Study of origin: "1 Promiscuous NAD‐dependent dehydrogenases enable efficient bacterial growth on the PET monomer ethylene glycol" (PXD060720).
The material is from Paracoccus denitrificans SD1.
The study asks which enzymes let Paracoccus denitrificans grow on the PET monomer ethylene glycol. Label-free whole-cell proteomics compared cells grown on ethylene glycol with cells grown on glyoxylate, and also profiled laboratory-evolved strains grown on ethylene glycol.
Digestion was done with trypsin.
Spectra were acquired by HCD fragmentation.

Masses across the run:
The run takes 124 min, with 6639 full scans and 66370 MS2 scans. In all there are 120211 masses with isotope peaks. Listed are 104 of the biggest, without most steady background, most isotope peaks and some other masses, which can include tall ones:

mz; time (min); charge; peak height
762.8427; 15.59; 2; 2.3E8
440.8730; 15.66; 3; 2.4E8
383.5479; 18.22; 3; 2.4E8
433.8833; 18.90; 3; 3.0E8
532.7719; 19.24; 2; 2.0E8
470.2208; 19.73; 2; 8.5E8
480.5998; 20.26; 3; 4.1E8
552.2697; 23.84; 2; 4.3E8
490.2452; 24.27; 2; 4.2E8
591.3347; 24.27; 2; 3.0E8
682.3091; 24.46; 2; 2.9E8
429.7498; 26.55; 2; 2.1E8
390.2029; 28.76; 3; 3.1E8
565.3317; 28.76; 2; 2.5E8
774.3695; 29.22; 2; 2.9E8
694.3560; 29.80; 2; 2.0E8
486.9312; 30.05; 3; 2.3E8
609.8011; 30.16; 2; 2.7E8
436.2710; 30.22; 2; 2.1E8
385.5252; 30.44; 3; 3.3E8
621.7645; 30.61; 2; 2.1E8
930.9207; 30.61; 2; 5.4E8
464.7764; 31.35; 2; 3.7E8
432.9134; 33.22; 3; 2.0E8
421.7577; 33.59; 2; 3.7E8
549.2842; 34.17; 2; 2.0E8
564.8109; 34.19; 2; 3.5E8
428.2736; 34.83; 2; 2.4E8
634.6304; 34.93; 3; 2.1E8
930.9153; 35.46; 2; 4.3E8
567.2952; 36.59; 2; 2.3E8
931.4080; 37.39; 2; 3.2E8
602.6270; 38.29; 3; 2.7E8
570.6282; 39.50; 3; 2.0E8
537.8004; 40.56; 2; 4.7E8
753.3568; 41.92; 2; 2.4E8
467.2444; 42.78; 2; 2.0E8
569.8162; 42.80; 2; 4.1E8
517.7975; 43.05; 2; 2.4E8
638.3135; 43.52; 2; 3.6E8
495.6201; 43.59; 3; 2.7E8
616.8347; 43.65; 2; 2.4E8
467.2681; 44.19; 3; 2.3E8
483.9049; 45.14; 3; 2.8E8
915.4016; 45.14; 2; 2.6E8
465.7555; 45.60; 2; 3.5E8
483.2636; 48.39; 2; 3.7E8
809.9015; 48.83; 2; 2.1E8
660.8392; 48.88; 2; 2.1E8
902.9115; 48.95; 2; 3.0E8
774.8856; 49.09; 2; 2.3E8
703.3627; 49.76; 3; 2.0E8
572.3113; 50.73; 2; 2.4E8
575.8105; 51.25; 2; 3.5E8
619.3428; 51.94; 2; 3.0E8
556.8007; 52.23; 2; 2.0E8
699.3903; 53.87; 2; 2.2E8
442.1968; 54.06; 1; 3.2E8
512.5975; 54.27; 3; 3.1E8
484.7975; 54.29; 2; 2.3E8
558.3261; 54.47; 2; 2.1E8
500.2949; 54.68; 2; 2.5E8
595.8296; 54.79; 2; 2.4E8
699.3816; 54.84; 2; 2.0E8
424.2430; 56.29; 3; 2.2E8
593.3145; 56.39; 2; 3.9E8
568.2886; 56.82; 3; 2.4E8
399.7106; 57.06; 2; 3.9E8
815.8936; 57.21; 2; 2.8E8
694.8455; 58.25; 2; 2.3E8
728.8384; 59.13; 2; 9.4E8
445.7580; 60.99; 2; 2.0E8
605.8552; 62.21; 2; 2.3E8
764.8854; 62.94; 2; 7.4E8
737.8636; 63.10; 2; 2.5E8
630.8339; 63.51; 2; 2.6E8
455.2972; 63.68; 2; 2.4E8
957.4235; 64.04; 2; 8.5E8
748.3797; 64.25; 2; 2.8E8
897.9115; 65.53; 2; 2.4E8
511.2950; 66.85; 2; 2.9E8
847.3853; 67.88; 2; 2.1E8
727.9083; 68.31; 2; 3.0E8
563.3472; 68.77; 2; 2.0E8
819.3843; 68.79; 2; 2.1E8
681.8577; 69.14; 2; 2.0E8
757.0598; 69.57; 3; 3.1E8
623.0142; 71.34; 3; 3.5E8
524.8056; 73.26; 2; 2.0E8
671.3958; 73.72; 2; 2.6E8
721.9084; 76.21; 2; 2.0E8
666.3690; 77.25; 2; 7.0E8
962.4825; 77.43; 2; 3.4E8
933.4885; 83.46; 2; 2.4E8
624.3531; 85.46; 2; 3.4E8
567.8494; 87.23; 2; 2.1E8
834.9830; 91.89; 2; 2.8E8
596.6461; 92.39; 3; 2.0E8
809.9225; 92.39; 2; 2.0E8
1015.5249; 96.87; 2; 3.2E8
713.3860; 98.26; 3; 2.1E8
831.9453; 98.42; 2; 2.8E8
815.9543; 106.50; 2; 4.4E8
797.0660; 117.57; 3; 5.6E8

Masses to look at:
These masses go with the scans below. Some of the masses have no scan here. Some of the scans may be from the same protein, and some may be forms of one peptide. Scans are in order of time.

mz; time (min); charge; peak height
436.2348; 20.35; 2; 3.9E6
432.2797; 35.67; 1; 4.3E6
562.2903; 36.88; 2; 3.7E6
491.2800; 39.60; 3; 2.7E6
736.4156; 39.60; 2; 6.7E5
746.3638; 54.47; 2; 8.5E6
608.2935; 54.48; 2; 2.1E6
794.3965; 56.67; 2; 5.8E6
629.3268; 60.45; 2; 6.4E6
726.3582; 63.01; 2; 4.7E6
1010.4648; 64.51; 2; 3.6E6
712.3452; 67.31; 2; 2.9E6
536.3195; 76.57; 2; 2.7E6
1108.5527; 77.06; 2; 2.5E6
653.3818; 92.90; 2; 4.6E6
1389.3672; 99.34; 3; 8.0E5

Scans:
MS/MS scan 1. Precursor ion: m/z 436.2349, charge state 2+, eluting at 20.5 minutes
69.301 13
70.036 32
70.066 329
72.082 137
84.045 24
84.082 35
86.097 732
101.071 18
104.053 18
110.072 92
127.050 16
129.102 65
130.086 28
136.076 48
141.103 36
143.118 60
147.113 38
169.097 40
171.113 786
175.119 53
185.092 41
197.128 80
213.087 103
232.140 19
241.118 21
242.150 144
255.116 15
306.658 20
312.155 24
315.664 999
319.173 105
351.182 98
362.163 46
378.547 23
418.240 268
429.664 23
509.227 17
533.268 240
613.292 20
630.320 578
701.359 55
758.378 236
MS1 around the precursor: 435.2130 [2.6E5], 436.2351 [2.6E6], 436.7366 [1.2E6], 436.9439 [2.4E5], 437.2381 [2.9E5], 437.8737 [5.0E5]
Peak annotations:
175.12	y1
232.14	y2
319.17	y3
418.24	y4
533.27	y5
630.32	y6
315.66	y6++
701.36	y7
351.18	y7++
758.38	y8
171.11	b2
242.15	b3
613.29	y6-NH3
306.66	y6-H2O++
143.12	a2
141.10	internal AP-CO
169.10	internal AP
185.09	internal PD-CO
213.09	internal PD
312.16	internal PDV
70.07	imm. P
72.08	imm. V
86.10	imm. L/I
Leading candidate: LGAPDVSGR
ID confidence: 99%
From: Glutamate synthase (NADPH) small subunit (Pden_0490, A1AZA8)

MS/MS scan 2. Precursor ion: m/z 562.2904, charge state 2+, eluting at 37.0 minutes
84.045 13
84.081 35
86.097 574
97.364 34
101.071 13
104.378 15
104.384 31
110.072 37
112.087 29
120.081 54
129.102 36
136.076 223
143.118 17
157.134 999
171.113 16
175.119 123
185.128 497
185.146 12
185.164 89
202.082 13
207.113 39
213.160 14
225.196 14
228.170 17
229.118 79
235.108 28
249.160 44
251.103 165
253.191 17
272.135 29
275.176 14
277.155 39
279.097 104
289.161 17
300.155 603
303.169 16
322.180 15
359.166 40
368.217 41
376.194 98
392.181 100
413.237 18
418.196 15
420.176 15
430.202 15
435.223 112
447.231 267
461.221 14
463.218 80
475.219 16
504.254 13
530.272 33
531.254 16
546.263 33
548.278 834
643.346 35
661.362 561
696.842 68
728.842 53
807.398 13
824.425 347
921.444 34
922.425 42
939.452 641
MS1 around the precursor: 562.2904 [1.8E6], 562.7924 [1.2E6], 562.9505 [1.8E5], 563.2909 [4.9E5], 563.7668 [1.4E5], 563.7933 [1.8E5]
Peak annotations:
175.12	y1
289.16	y2
376.19	y3
447.23	y4
548.28	y5
661.36	y6
824.43	y7
939.45	y8
185.13	b2
300.16	b3
463.22	b4
272.14	y2-NH3
359.17	y3-NH3
430.20	y4-NH3
530.27	y5-H2O
531.25	y5-NH3
643.35	y6-H2O
322.18	y6-H2O++
807.40	y7-NH3
921.44	y8-H2O
922.43	y8-NH3
461.22	y8-H2O++
157.13	a2
435.22	a4
202.08	internal SN
229.12	internal LD
249.16	internal YL-CO
251.10	internal DY-CO
277.16	internal YL
279.10	internal DY
392.18	internal LDY
86.10	imm. L/I
112.09	imm. R-NH3
136.08	imm. Y
Leading candidate: ALDYLTASNR
ID confidence: 99%
From: Glutamate synthase (NADPH) small subunit (Pden_0490, A1AZA8)

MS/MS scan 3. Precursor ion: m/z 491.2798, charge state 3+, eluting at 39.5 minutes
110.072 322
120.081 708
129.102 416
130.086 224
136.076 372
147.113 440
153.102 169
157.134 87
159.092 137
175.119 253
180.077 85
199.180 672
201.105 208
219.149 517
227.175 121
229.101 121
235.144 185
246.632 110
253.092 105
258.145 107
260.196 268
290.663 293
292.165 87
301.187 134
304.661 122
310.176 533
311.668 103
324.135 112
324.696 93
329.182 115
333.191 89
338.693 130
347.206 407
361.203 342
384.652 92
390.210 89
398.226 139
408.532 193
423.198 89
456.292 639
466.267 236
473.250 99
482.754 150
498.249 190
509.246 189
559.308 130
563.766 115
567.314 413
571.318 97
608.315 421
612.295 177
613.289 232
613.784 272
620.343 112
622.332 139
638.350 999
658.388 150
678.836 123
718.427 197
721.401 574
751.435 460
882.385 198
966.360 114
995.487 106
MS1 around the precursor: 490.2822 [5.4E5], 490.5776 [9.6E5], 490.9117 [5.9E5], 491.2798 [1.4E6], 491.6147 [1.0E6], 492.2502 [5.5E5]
Peak annotations:
147.11	y1
310.18	y2
466.27	y4
567.31	y5
638.35	y6
751.44	y7
509.25	b5
608.32	b6
304.66	b6++
721.40	b7
361.20	b7++
129.10	y1-H2O
130.09	y1-NH3
292.17	y2-H2O
620.34	y6-H2O
258.15	internal TGV
329.18	internal ATGV
423.20	internal HDAV
110.07	imm. H
136.08	imm. Y
Leading candidate: GKHDAVLIATGVYK
ID confidence: 99%
From: Glutamate synthase (NADPH) small subunit (Pden_0490, A1AZA8)

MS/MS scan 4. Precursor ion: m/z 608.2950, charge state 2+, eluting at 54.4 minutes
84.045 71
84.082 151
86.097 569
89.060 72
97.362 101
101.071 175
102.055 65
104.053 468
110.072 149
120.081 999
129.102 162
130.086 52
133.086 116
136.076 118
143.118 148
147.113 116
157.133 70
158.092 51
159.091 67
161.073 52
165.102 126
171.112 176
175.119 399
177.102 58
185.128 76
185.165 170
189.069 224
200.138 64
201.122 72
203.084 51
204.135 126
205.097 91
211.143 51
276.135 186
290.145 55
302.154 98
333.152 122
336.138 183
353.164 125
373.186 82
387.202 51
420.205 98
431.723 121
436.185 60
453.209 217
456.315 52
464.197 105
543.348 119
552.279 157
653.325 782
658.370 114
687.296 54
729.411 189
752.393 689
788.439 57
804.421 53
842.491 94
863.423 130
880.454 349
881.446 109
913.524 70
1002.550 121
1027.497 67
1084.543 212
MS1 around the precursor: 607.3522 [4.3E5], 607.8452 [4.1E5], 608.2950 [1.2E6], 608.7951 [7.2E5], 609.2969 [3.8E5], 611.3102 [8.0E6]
Peak annotations:
175.12	y1
290.15	y2
453.21	y3
552.28	y4
653.33	y5
752.39	y6
880.45	y7
1084.54	y9
189.07	b2
336.14	b3
464.20	b4
158.09	y1-NH3
436.19	y3-NH3
863.42	y7-NH3
431.72	y7-H2O++
161.07	a2
177.10	internal GF-CO
201.12	internal VT
205.10	internal GF
276.14	internal FQ
84.05	imm. Q-NH3
101.07	imm. Q
104.05	imm. M
120.08	imm. F
136.08	imm. Y
Leading candidate: MGFQVTVYDR
ID confidence: 99%
From: Glutamate synthase (NADPH) small subunit (Pden_0490, A1AZA8)

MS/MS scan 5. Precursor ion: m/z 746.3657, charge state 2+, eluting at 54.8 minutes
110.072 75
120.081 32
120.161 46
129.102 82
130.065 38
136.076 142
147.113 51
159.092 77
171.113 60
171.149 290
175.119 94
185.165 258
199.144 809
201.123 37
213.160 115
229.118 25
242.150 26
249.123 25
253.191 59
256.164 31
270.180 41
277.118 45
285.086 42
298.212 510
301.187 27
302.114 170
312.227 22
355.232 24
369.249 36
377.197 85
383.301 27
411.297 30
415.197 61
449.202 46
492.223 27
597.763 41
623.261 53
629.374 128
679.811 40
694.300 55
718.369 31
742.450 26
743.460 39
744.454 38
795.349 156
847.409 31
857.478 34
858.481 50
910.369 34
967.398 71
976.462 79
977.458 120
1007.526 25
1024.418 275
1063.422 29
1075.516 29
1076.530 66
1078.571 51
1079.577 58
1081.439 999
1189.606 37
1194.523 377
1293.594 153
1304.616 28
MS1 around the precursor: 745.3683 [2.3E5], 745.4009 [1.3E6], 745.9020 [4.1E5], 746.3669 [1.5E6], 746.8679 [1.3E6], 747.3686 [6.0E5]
Peak annotations:
175.12	y1
377.20	y3
492.22	y4
623.26	y5
694.30	y6
795.35	y7
910.37	y8
967.40	y9
1024.42	y10
1081.44	y11
1194.52	y12
597.76	y12++
1293.59	y13
199.14	b2
298.21	b3
411.30	b4
1063.42	y11-H2O
171.15	a2
383.30	a4
171.11	internal IG
185.17	internal VI-CO
213.16	internal VI
270.18	internal VIG
312.23	internal VVI
369.25	internal VVIG
Leading candidate: VVVIGGGDTAMDCVR
ID confidence: 90%
From: Glutamate synthase (NADPH) small subunit (Pden_0490, A1AZA8)
Further peaks fit a co-eluting peptide: WDLVEETQDQVK, charge 2, m/z 745.36; its peaks: y1 147.11, b2 302.11, b3 415.20, y6 718.37, y7 847.41, y8 976.46

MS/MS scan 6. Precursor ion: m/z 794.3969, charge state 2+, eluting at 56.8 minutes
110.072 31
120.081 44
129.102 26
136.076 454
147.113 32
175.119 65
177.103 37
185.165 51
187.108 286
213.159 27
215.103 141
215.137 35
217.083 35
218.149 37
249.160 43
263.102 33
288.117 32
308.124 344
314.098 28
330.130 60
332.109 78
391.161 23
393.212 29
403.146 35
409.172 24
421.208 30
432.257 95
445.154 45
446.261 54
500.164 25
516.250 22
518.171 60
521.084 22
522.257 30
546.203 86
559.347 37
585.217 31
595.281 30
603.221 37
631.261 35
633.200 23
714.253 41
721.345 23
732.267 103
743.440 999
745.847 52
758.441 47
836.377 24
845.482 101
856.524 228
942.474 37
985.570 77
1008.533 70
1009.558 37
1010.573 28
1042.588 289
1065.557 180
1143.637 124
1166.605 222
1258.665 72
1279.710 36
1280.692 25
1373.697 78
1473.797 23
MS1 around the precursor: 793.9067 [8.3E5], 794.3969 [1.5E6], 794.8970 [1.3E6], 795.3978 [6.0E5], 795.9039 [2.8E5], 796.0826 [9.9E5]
Peak annotations:
175.12	y1
432.26	y4
743.44	y7
856.52	y8
985.57	y9
1042.59	y10
1143.64	y11
1258.67	y12
1373.70	y13
215.10	b2
330.13	b3
445.15	b4
546.20	b5
603.22	b6
732.27	b7
585.22	b6-H2O
714.25	b7-H2O
187.11	a2
215.14	internal TI
217.08	internal DT
288.12	internal TGE
314.10	internal DDT-H2O
332.11	internal DDT
403.15	internal DTGE
Leading candidate: DVDDTGEIPTISAVR
ID confidence: 99%
From: Glutamate synthase (NADPH) small subunit (Pden_0490, A1AZA8)
Further peaks fit a co-eluting peptide: SGYITGYSAQIDIAK, charge 2, m/z 793.91; its peaks: y1 147.11, y2 218.15, b3 308.12, b4 421.21, y4 446.26, b5 522.26, y5 559.35, y7 758.44, y9 1008.53, y10 1065.56, y11 1166.61

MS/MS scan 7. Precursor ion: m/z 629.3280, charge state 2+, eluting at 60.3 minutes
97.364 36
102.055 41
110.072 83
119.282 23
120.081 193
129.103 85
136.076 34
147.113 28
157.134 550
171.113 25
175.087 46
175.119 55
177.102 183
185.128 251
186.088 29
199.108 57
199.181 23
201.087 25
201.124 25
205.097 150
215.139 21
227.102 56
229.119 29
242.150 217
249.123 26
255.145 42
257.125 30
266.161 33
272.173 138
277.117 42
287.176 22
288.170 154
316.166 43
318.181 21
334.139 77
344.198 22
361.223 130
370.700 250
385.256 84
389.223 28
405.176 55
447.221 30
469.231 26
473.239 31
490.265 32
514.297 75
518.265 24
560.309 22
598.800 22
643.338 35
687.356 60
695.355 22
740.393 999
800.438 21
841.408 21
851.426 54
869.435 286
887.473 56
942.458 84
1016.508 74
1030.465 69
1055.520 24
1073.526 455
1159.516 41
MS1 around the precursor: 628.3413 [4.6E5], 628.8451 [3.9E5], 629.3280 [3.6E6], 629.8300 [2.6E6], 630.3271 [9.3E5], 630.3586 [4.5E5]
Peak annotations:
175.12	y1
272.17	y2
385.26	y3
514.30	y4
643.34	y5
740.39	y6
370.70	y6++
869.44	y7
1016.51	y8
1073.53	y9
185.13	b2
242.15	b3
389.22	b4
518.27	b5
255.15	y2-NH3
851.43	y7-H2O
1055.52	y9-H2O
157.13	a2
361.22	a4
490.27	a5
171.11	internal LG
177.10	internal GF-CO
199.11	internal EP-CO
205.10	internal GF
227.10	internal EP
249.12	internal FE-CO
277.12	internal FE
318.18	internal LGF
334.14	internal GFE
447.22	internal LGFE
469.23	internal PEEL
102.06	imm. E
120.08	imm. F
Leading candidate: ALGFEPEELPR
ID confidence: 99%
From: Glutamate synthase (NADPH) small subunit (Pden_0490, A1AZA8)

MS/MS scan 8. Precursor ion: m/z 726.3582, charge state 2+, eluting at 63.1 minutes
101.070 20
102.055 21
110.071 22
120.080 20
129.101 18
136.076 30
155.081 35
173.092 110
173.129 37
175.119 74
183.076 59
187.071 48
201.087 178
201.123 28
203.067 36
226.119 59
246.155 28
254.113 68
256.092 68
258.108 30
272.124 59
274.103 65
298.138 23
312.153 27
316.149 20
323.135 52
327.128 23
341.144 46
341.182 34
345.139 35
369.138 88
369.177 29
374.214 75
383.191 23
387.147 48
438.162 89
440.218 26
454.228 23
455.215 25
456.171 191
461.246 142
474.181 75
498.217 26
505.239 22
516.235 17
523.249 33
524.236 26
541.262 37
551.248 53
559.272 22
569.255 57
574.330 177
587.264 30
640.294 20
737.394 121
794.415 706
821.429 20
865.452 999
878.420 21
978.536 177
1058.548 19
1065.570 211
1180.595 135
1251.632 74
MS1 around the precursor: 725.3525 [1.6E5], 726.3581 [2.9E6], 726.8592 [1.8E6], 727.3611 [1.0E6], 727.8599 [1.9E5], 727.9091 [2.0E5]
Peak annotations:
175.12	y1
246.16	y2
374.21	y4
461.25	y5
574.33	y6
737.39	y7
794.42	y8
865.45	y9
978.54	y10
1065.57	y11
1180.60	y12
1251.63	y13
201.09	b2
272.12	b3
387.15	b4
474.18	b5
587.26	b6
183.08	b2-H2O
254.11	b3-H2O
369.14	b4-H2O
456.17	b5-H2O
569.26	b6-H2O
640.29	b7-H2O
102.06	a1
173.09	a2
559.27	a6
173.13	internal SI-CO
187.07	internal AD
201.12	internal SI
203.07	internal DS
256.09	internal ADS-H2O
258.11	internal AAD
274.10	internal ADS
298.14	internal DSI-H2O
316.15	internal DSI
345.14	internal AADS
136.08	imm. Y
Leading candidate: EAADSIAGYLSGAAR
ID confidence: 99%
From: Glutamate synthase (NADPH) small subunit (Pden_0490, A1AZA8)

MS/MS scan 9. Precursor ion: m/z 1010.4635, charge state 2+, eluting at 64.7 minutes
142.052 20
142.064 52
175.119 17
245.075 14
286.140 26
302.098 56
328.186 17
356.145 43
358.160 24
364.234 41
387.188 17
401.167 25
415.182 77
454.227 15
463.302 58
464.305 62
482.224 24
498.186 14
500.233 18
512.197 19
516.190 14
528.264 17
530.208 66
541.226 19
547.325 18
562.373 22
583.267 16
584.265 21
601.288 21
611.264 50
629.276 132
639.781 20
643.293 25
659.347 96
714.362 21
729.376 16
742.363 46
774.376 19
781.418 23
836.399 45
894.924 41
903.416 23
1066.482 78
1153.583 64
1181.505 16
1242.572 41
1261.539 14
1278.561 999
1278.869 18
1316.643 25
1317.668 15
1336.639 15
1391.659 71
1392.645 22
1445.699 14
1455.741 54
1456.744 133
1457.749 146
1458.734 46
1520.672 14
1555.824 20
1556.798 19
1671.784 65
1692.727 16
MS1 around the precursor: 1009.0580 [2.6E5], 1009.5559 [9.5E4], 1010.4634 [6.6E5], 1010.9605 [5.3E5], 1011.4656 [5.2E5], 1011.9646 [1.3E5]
Peak annotations:
175.12	y1
659.35	y6
774.38	y7
903.42	y8
1066.48	y9
1181.51	y10
1278.56	y11
639.78	y11++
1391.66	y12
1520.67	y13
1692.73	y15
328.19	b3
500.23	b5
629.28	b6
742.36	b7
1261.54	y11-NH3
482.22	b5-H2O
611.26	b6-H2O
714.36	a7
245.08	internal DE
286.14	internal DLG
302.10	internal GDE
358.16	internal DEI
401.17	internal DLGD
415.18	internal LGDE
Leading candidate: VDLGDEIPDYEDGELNAR
ID confidence: 99%
From: Glutamate synthase (NADPH) small subunit (Pden_0490, A1AZA8)
Further peaks fit a co-eluting peptide: YGQPEEYGDTVAYLASTR, charge 2, m/z 1010.46; its peaks: y7 781.42, y11 1153.58, y12 1316.64, y15 1671.78

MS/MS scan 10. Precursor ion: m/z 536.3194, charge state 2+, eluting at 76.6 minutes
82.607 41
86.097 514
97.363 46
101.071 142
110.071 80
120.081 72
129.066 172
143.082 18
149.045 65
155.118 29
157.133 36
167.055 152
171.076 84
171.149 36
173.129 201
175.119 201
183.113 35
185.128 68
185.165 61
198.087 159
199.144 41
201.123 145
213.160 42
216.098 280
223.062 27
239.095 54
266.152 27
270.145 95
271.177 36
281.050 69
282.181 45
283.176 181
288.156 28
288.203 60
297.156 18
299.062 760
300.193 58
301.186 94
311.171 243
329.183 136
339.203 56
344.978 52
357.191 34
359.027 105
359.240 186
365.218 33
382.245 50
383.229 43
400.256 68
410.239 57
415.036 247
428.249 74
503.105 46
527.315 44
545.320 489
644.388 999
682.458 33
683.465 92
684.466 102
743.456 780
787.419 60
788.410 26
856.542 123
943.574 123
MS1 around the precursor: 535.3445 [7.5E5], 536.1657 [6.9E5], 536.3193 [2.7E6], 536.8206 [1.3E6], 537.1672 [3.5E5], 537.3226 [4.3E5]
Peak annotations:
175.12	y1
288.20	y2
359.24	y3
545.32	y4
644.39	y5
743.46	y6
856.54	y7
943.57	y8
129.07	b2
216.10	b3
329.18	b4
428.25	b5
527.32	b6
271.18	y2-NH3
198.09	b3-H2O
311.17	b4-H2O
410.24	b5-H2O
101.07	a2
301.19	a4
400.26	a5
157.13	internal AI-CO
171.15	internal VV-CO
173.13	internal SL-CO
183.11	internal SL-H2O
185.13	internal AI
185.17	internal LV-CO
199.14	internal VV
201.12	internal SL
213.16	internal LV
282.18	internal SLV-H2O
300.19	internal SLV
357.19	internal VWA
86.10	imm. L/I
Leading candidate: GASLVVWAIR
ID confidence: 99%
From: Glutamate synthase (NADPH) small subunit (Pden_0490, A1AZA8)

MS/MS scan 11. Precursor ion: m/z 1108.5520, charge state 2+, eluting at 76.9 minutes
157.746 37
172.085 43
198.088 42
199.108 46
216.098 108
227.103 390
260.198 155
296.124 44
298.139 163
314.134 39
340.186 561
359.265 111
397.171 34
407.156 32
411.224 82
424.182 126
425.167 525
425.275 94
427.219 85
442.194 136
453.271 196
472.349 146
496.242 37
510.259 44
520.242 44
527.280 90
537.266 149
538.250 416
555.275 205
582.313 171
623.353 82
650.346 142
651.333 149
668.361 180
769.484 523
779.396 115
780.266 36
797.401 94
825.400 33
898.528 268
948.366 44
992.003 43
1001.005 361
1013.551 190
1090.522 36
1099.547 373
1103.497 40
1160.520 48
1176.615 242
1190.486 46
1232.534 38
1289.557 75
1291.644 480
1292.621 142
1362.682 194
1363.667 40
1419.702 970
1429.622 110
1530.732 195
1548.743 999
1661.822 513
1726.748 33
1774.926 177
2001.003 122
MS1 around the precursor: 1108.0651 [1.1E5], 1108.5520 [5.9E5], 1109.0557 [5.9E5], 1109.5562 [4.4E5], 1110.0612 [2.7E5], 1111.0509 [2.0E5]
Peak annotations:
260.20	y2
359.27	y3
472.35	y4
769.48	y7
898.53	y8
1013.55	y9
1176.62	y10
1291.64	y11
1362.68	y12
1419.70	y13
1548.74	y14
1661.82	y15
1774.93	y16
2001.00	y18
1001.01	y18++
216.10	b2
442.19	b4
555.28	b5
668.36	b6
797.40	b7
1530.73	y14-H2O
992.00	y18-H2O++
198.09	b2-H2O
296.12	b3-NH3
424.18	b4-H2O
425.17	b4-NH3
537.27	b5-H2O
538.25	b5-NH3
650.35	b6-H2O
651.33	b6-NH3
779.40	b7-H2O
1429.62	b13-H2O
1726.75	b16-H2O
527.28	a5
1099.55	precursor-H2O++
199.11	internal PE-CO
227.10	internal PE
298.14	internal EPA
314.13	internal SPE
340.19	internal PEL
407.16	internal GADY
411.22	internal PAEL
427.22	internal SPEL
453.27	internal PELI
582.31	internal PELIE
Leading candidate: QSPELIEGADYDEPAELVIK
ID confidence: 99%
From: Glutamate synthase (NADPH) small subunit (Pden_0490, A1AZA8)

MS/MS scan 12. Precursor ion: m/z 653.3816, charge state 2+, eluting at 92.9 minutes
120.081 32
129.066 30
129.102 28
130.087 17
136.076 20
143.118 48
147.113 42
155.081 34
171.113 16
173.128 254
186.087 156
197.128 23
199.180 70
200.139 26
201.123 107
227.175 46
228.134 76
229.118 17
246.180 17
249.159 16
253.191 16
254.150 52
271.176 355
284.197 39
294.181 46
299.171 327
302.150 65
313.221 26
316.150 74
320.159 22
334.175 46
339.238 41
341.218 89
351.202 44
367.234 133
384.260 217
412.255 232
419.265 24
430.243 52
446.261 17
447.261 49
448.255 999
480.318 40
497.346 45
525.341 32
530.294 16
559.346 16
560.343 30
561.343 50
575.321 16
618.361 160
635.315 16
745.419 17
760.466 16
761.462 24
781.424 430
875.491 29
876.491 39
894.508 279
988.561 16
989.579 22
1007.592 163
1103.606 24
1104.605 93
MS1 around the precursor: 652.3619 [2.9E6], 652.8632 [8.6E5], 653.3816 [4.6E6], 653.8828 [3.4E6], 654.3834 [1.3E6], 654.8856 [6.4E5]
Peak annotations:
147.11	y1
294.18	y2
351.20	y3
448.26	y4
561.34	y5
618.36	y6
781.42	y7
894.51	y8
1007.59	y9
129.07	b2
186.09	b3
299.17	b4
412.26	b5
525.34	b6
745.42	b8
129.10	y1-H2O
130.09	y1-NH3
334.18	y3-NH3
430.24	y4-H2O
271.18	a4
384.26	a5
497.35	a6
143.12	internal GL-CO
155.08	internal PG
171.11	internal GL
199.18	internal LL-CO
227.18	internal LL
228.13	internal GGL
284.20	internal GLL
302.15	internal PGF
341.22	internal GGLL
447.26	internal LIYG
120.08	imm. F
136.08	imm. Y
Leading candidate: AGGLLIYGIPGFK
ID confidence: 99%
From: Glutamate synthase (NADPH) small subunit (Pden_0490, A1AZA8)

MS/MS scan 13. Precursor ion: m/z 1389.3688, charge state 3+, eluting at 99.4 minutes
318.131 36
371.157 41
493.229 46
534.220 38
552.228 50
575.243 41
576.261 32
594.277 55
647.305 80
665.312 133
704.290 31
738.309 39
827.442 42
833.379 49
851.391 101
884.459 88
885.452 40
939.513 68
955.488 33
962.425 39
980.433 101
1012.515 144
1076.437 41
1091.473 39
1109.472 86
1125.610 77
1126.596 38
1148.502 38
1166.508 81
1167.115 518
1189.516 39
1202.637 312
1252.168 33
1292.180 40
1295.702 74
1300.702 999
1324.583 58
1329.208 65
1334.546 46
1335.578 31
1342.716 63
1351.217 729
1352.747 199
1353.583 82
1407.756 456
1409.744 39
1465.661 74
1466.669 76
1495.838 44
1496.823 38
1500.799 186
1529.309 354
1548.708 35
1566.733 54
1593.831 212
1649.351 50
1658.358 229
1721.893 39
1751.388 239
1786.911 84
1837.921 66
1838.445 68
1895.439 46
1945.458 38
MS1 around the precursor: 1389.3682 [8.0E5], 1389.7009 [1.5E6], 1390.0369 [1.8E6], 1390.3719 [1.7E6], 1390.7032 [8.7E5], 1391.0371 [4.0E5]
Peak annotations:
827.44	y9
884.46	y10
955.49	y11
1012.52	y12
1125.61	y13
1295.70	y15
1495.84	y17
1721.89	y19
939.51	y20++
1167.12	y24++
1202.64	y25++
1252.17	y26++
1300.70	y27++
1351.22	y28++
1407.76	y29++
1500.80	y30++
1529.31	y31++
1593.83	y32++
1658.36	y33++
1751.39	y34++
1786.91	y35++
1945.46	y38++
493.23	b4
594.28	b5
665.31	b6
851.39	b7
980.43	b8
1109.47	b9
1166.51	b10
1465.66	b12
1566.73	b13
1292.18	y27-NH3++
1342.72	y28-NH3++
1649.35	y33-H2O++
576.26	b5-H2O
647.31	b6-H2O
833.38	b7-H2O
962.43	b8-H2O
1091.47	b9-H2O
1148.50	b10-H2O
1548.71	b13-H2O
318.13	internal TDT
1466.67	b12 isotope
Leading candidate: YITDTAWEEGWITPVAPTQERPESIGIIGAGPGGLAAADR
ID confidence: 99%
From: Glutamate synthase (NADPH) small subunit (Pden_0490, A1AZA8)

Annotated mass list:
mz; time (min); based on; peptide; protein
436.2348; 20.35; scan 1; LGAPDVSGR; Glutamate synthase (NADPH) small subunit (A1AZA8)
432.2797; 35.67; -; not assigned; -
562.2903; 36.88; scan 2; ALDYLTASNR; Glutamate synthase (NADPH) small subunit (A1AZA8)
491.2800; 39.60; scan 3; GKHDAVLIATGVYK; Glutamate synthase (NADPH) small subunit (A1AZA8)
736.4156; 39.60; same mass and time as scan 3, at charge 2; GKHDAVLIATGVYK; Glutamate synthase (NADPH) small subunit (A1AZA8)
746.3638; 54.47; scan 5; VVVIGGGDTAMDCVR; Glutamate synthase (NADPH) small subunit (A1AZA8)
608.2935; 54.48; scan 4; MGFQVTVYDR; Glutamate synthase (NADPH) small subunit (A1AZA8)
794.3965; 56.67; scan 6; DVDDTGEIPTISAVR; Glutamate synthase (NADPH) small subunit (A1AZA8)
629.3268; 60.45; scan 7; ALGFEPEELPR; Glutamate synthase (NADPH) small subunit (A1AZA8)
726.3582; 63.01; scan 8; EAADSIAGYLSGAAR; Glutamate synthase (NADPH) small subunit (A1AZA8)
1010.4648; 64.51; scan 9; VDLGDEIPDYEDGELNAR; Glutamate synthase (NADPH) small subunit (A1AZA8)
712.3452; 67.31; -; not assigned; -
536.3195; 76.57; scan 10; GASLVVWAIR; Glutamate synthase (NADPH) small subunit (A1AZA8)
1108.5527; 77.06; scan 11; QSPELIEGADYDEPAELVIK; Glutamate synthase (NADPH) small subunit (A1AZA8)
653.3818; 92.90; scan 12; AGGLLIYGIPGFK; Glutamate synthase (NADPH) small subunit (A1AZA8)
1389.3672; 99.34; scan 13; YITDTAWEEGWITPVAPTQERPESIGIIGAGPGGLAAADR; Glutamate synthase (NADPH) small subunit (A1AZA8)

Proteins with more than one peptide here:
- Scans 1, 2, 3, 4, 5, 6, 7, 8, 9, 10, 11, 12 and 13: 13 peptides of Glutamate synthase (NADPH) small subunit (Pden_0490, A1AZA8). These scans cover residues 127-166, 170-179, 183-195, 232-245, 262-289, 293-307, 369-383, 389-428, 466-475 and 479-493 of its 497 residues.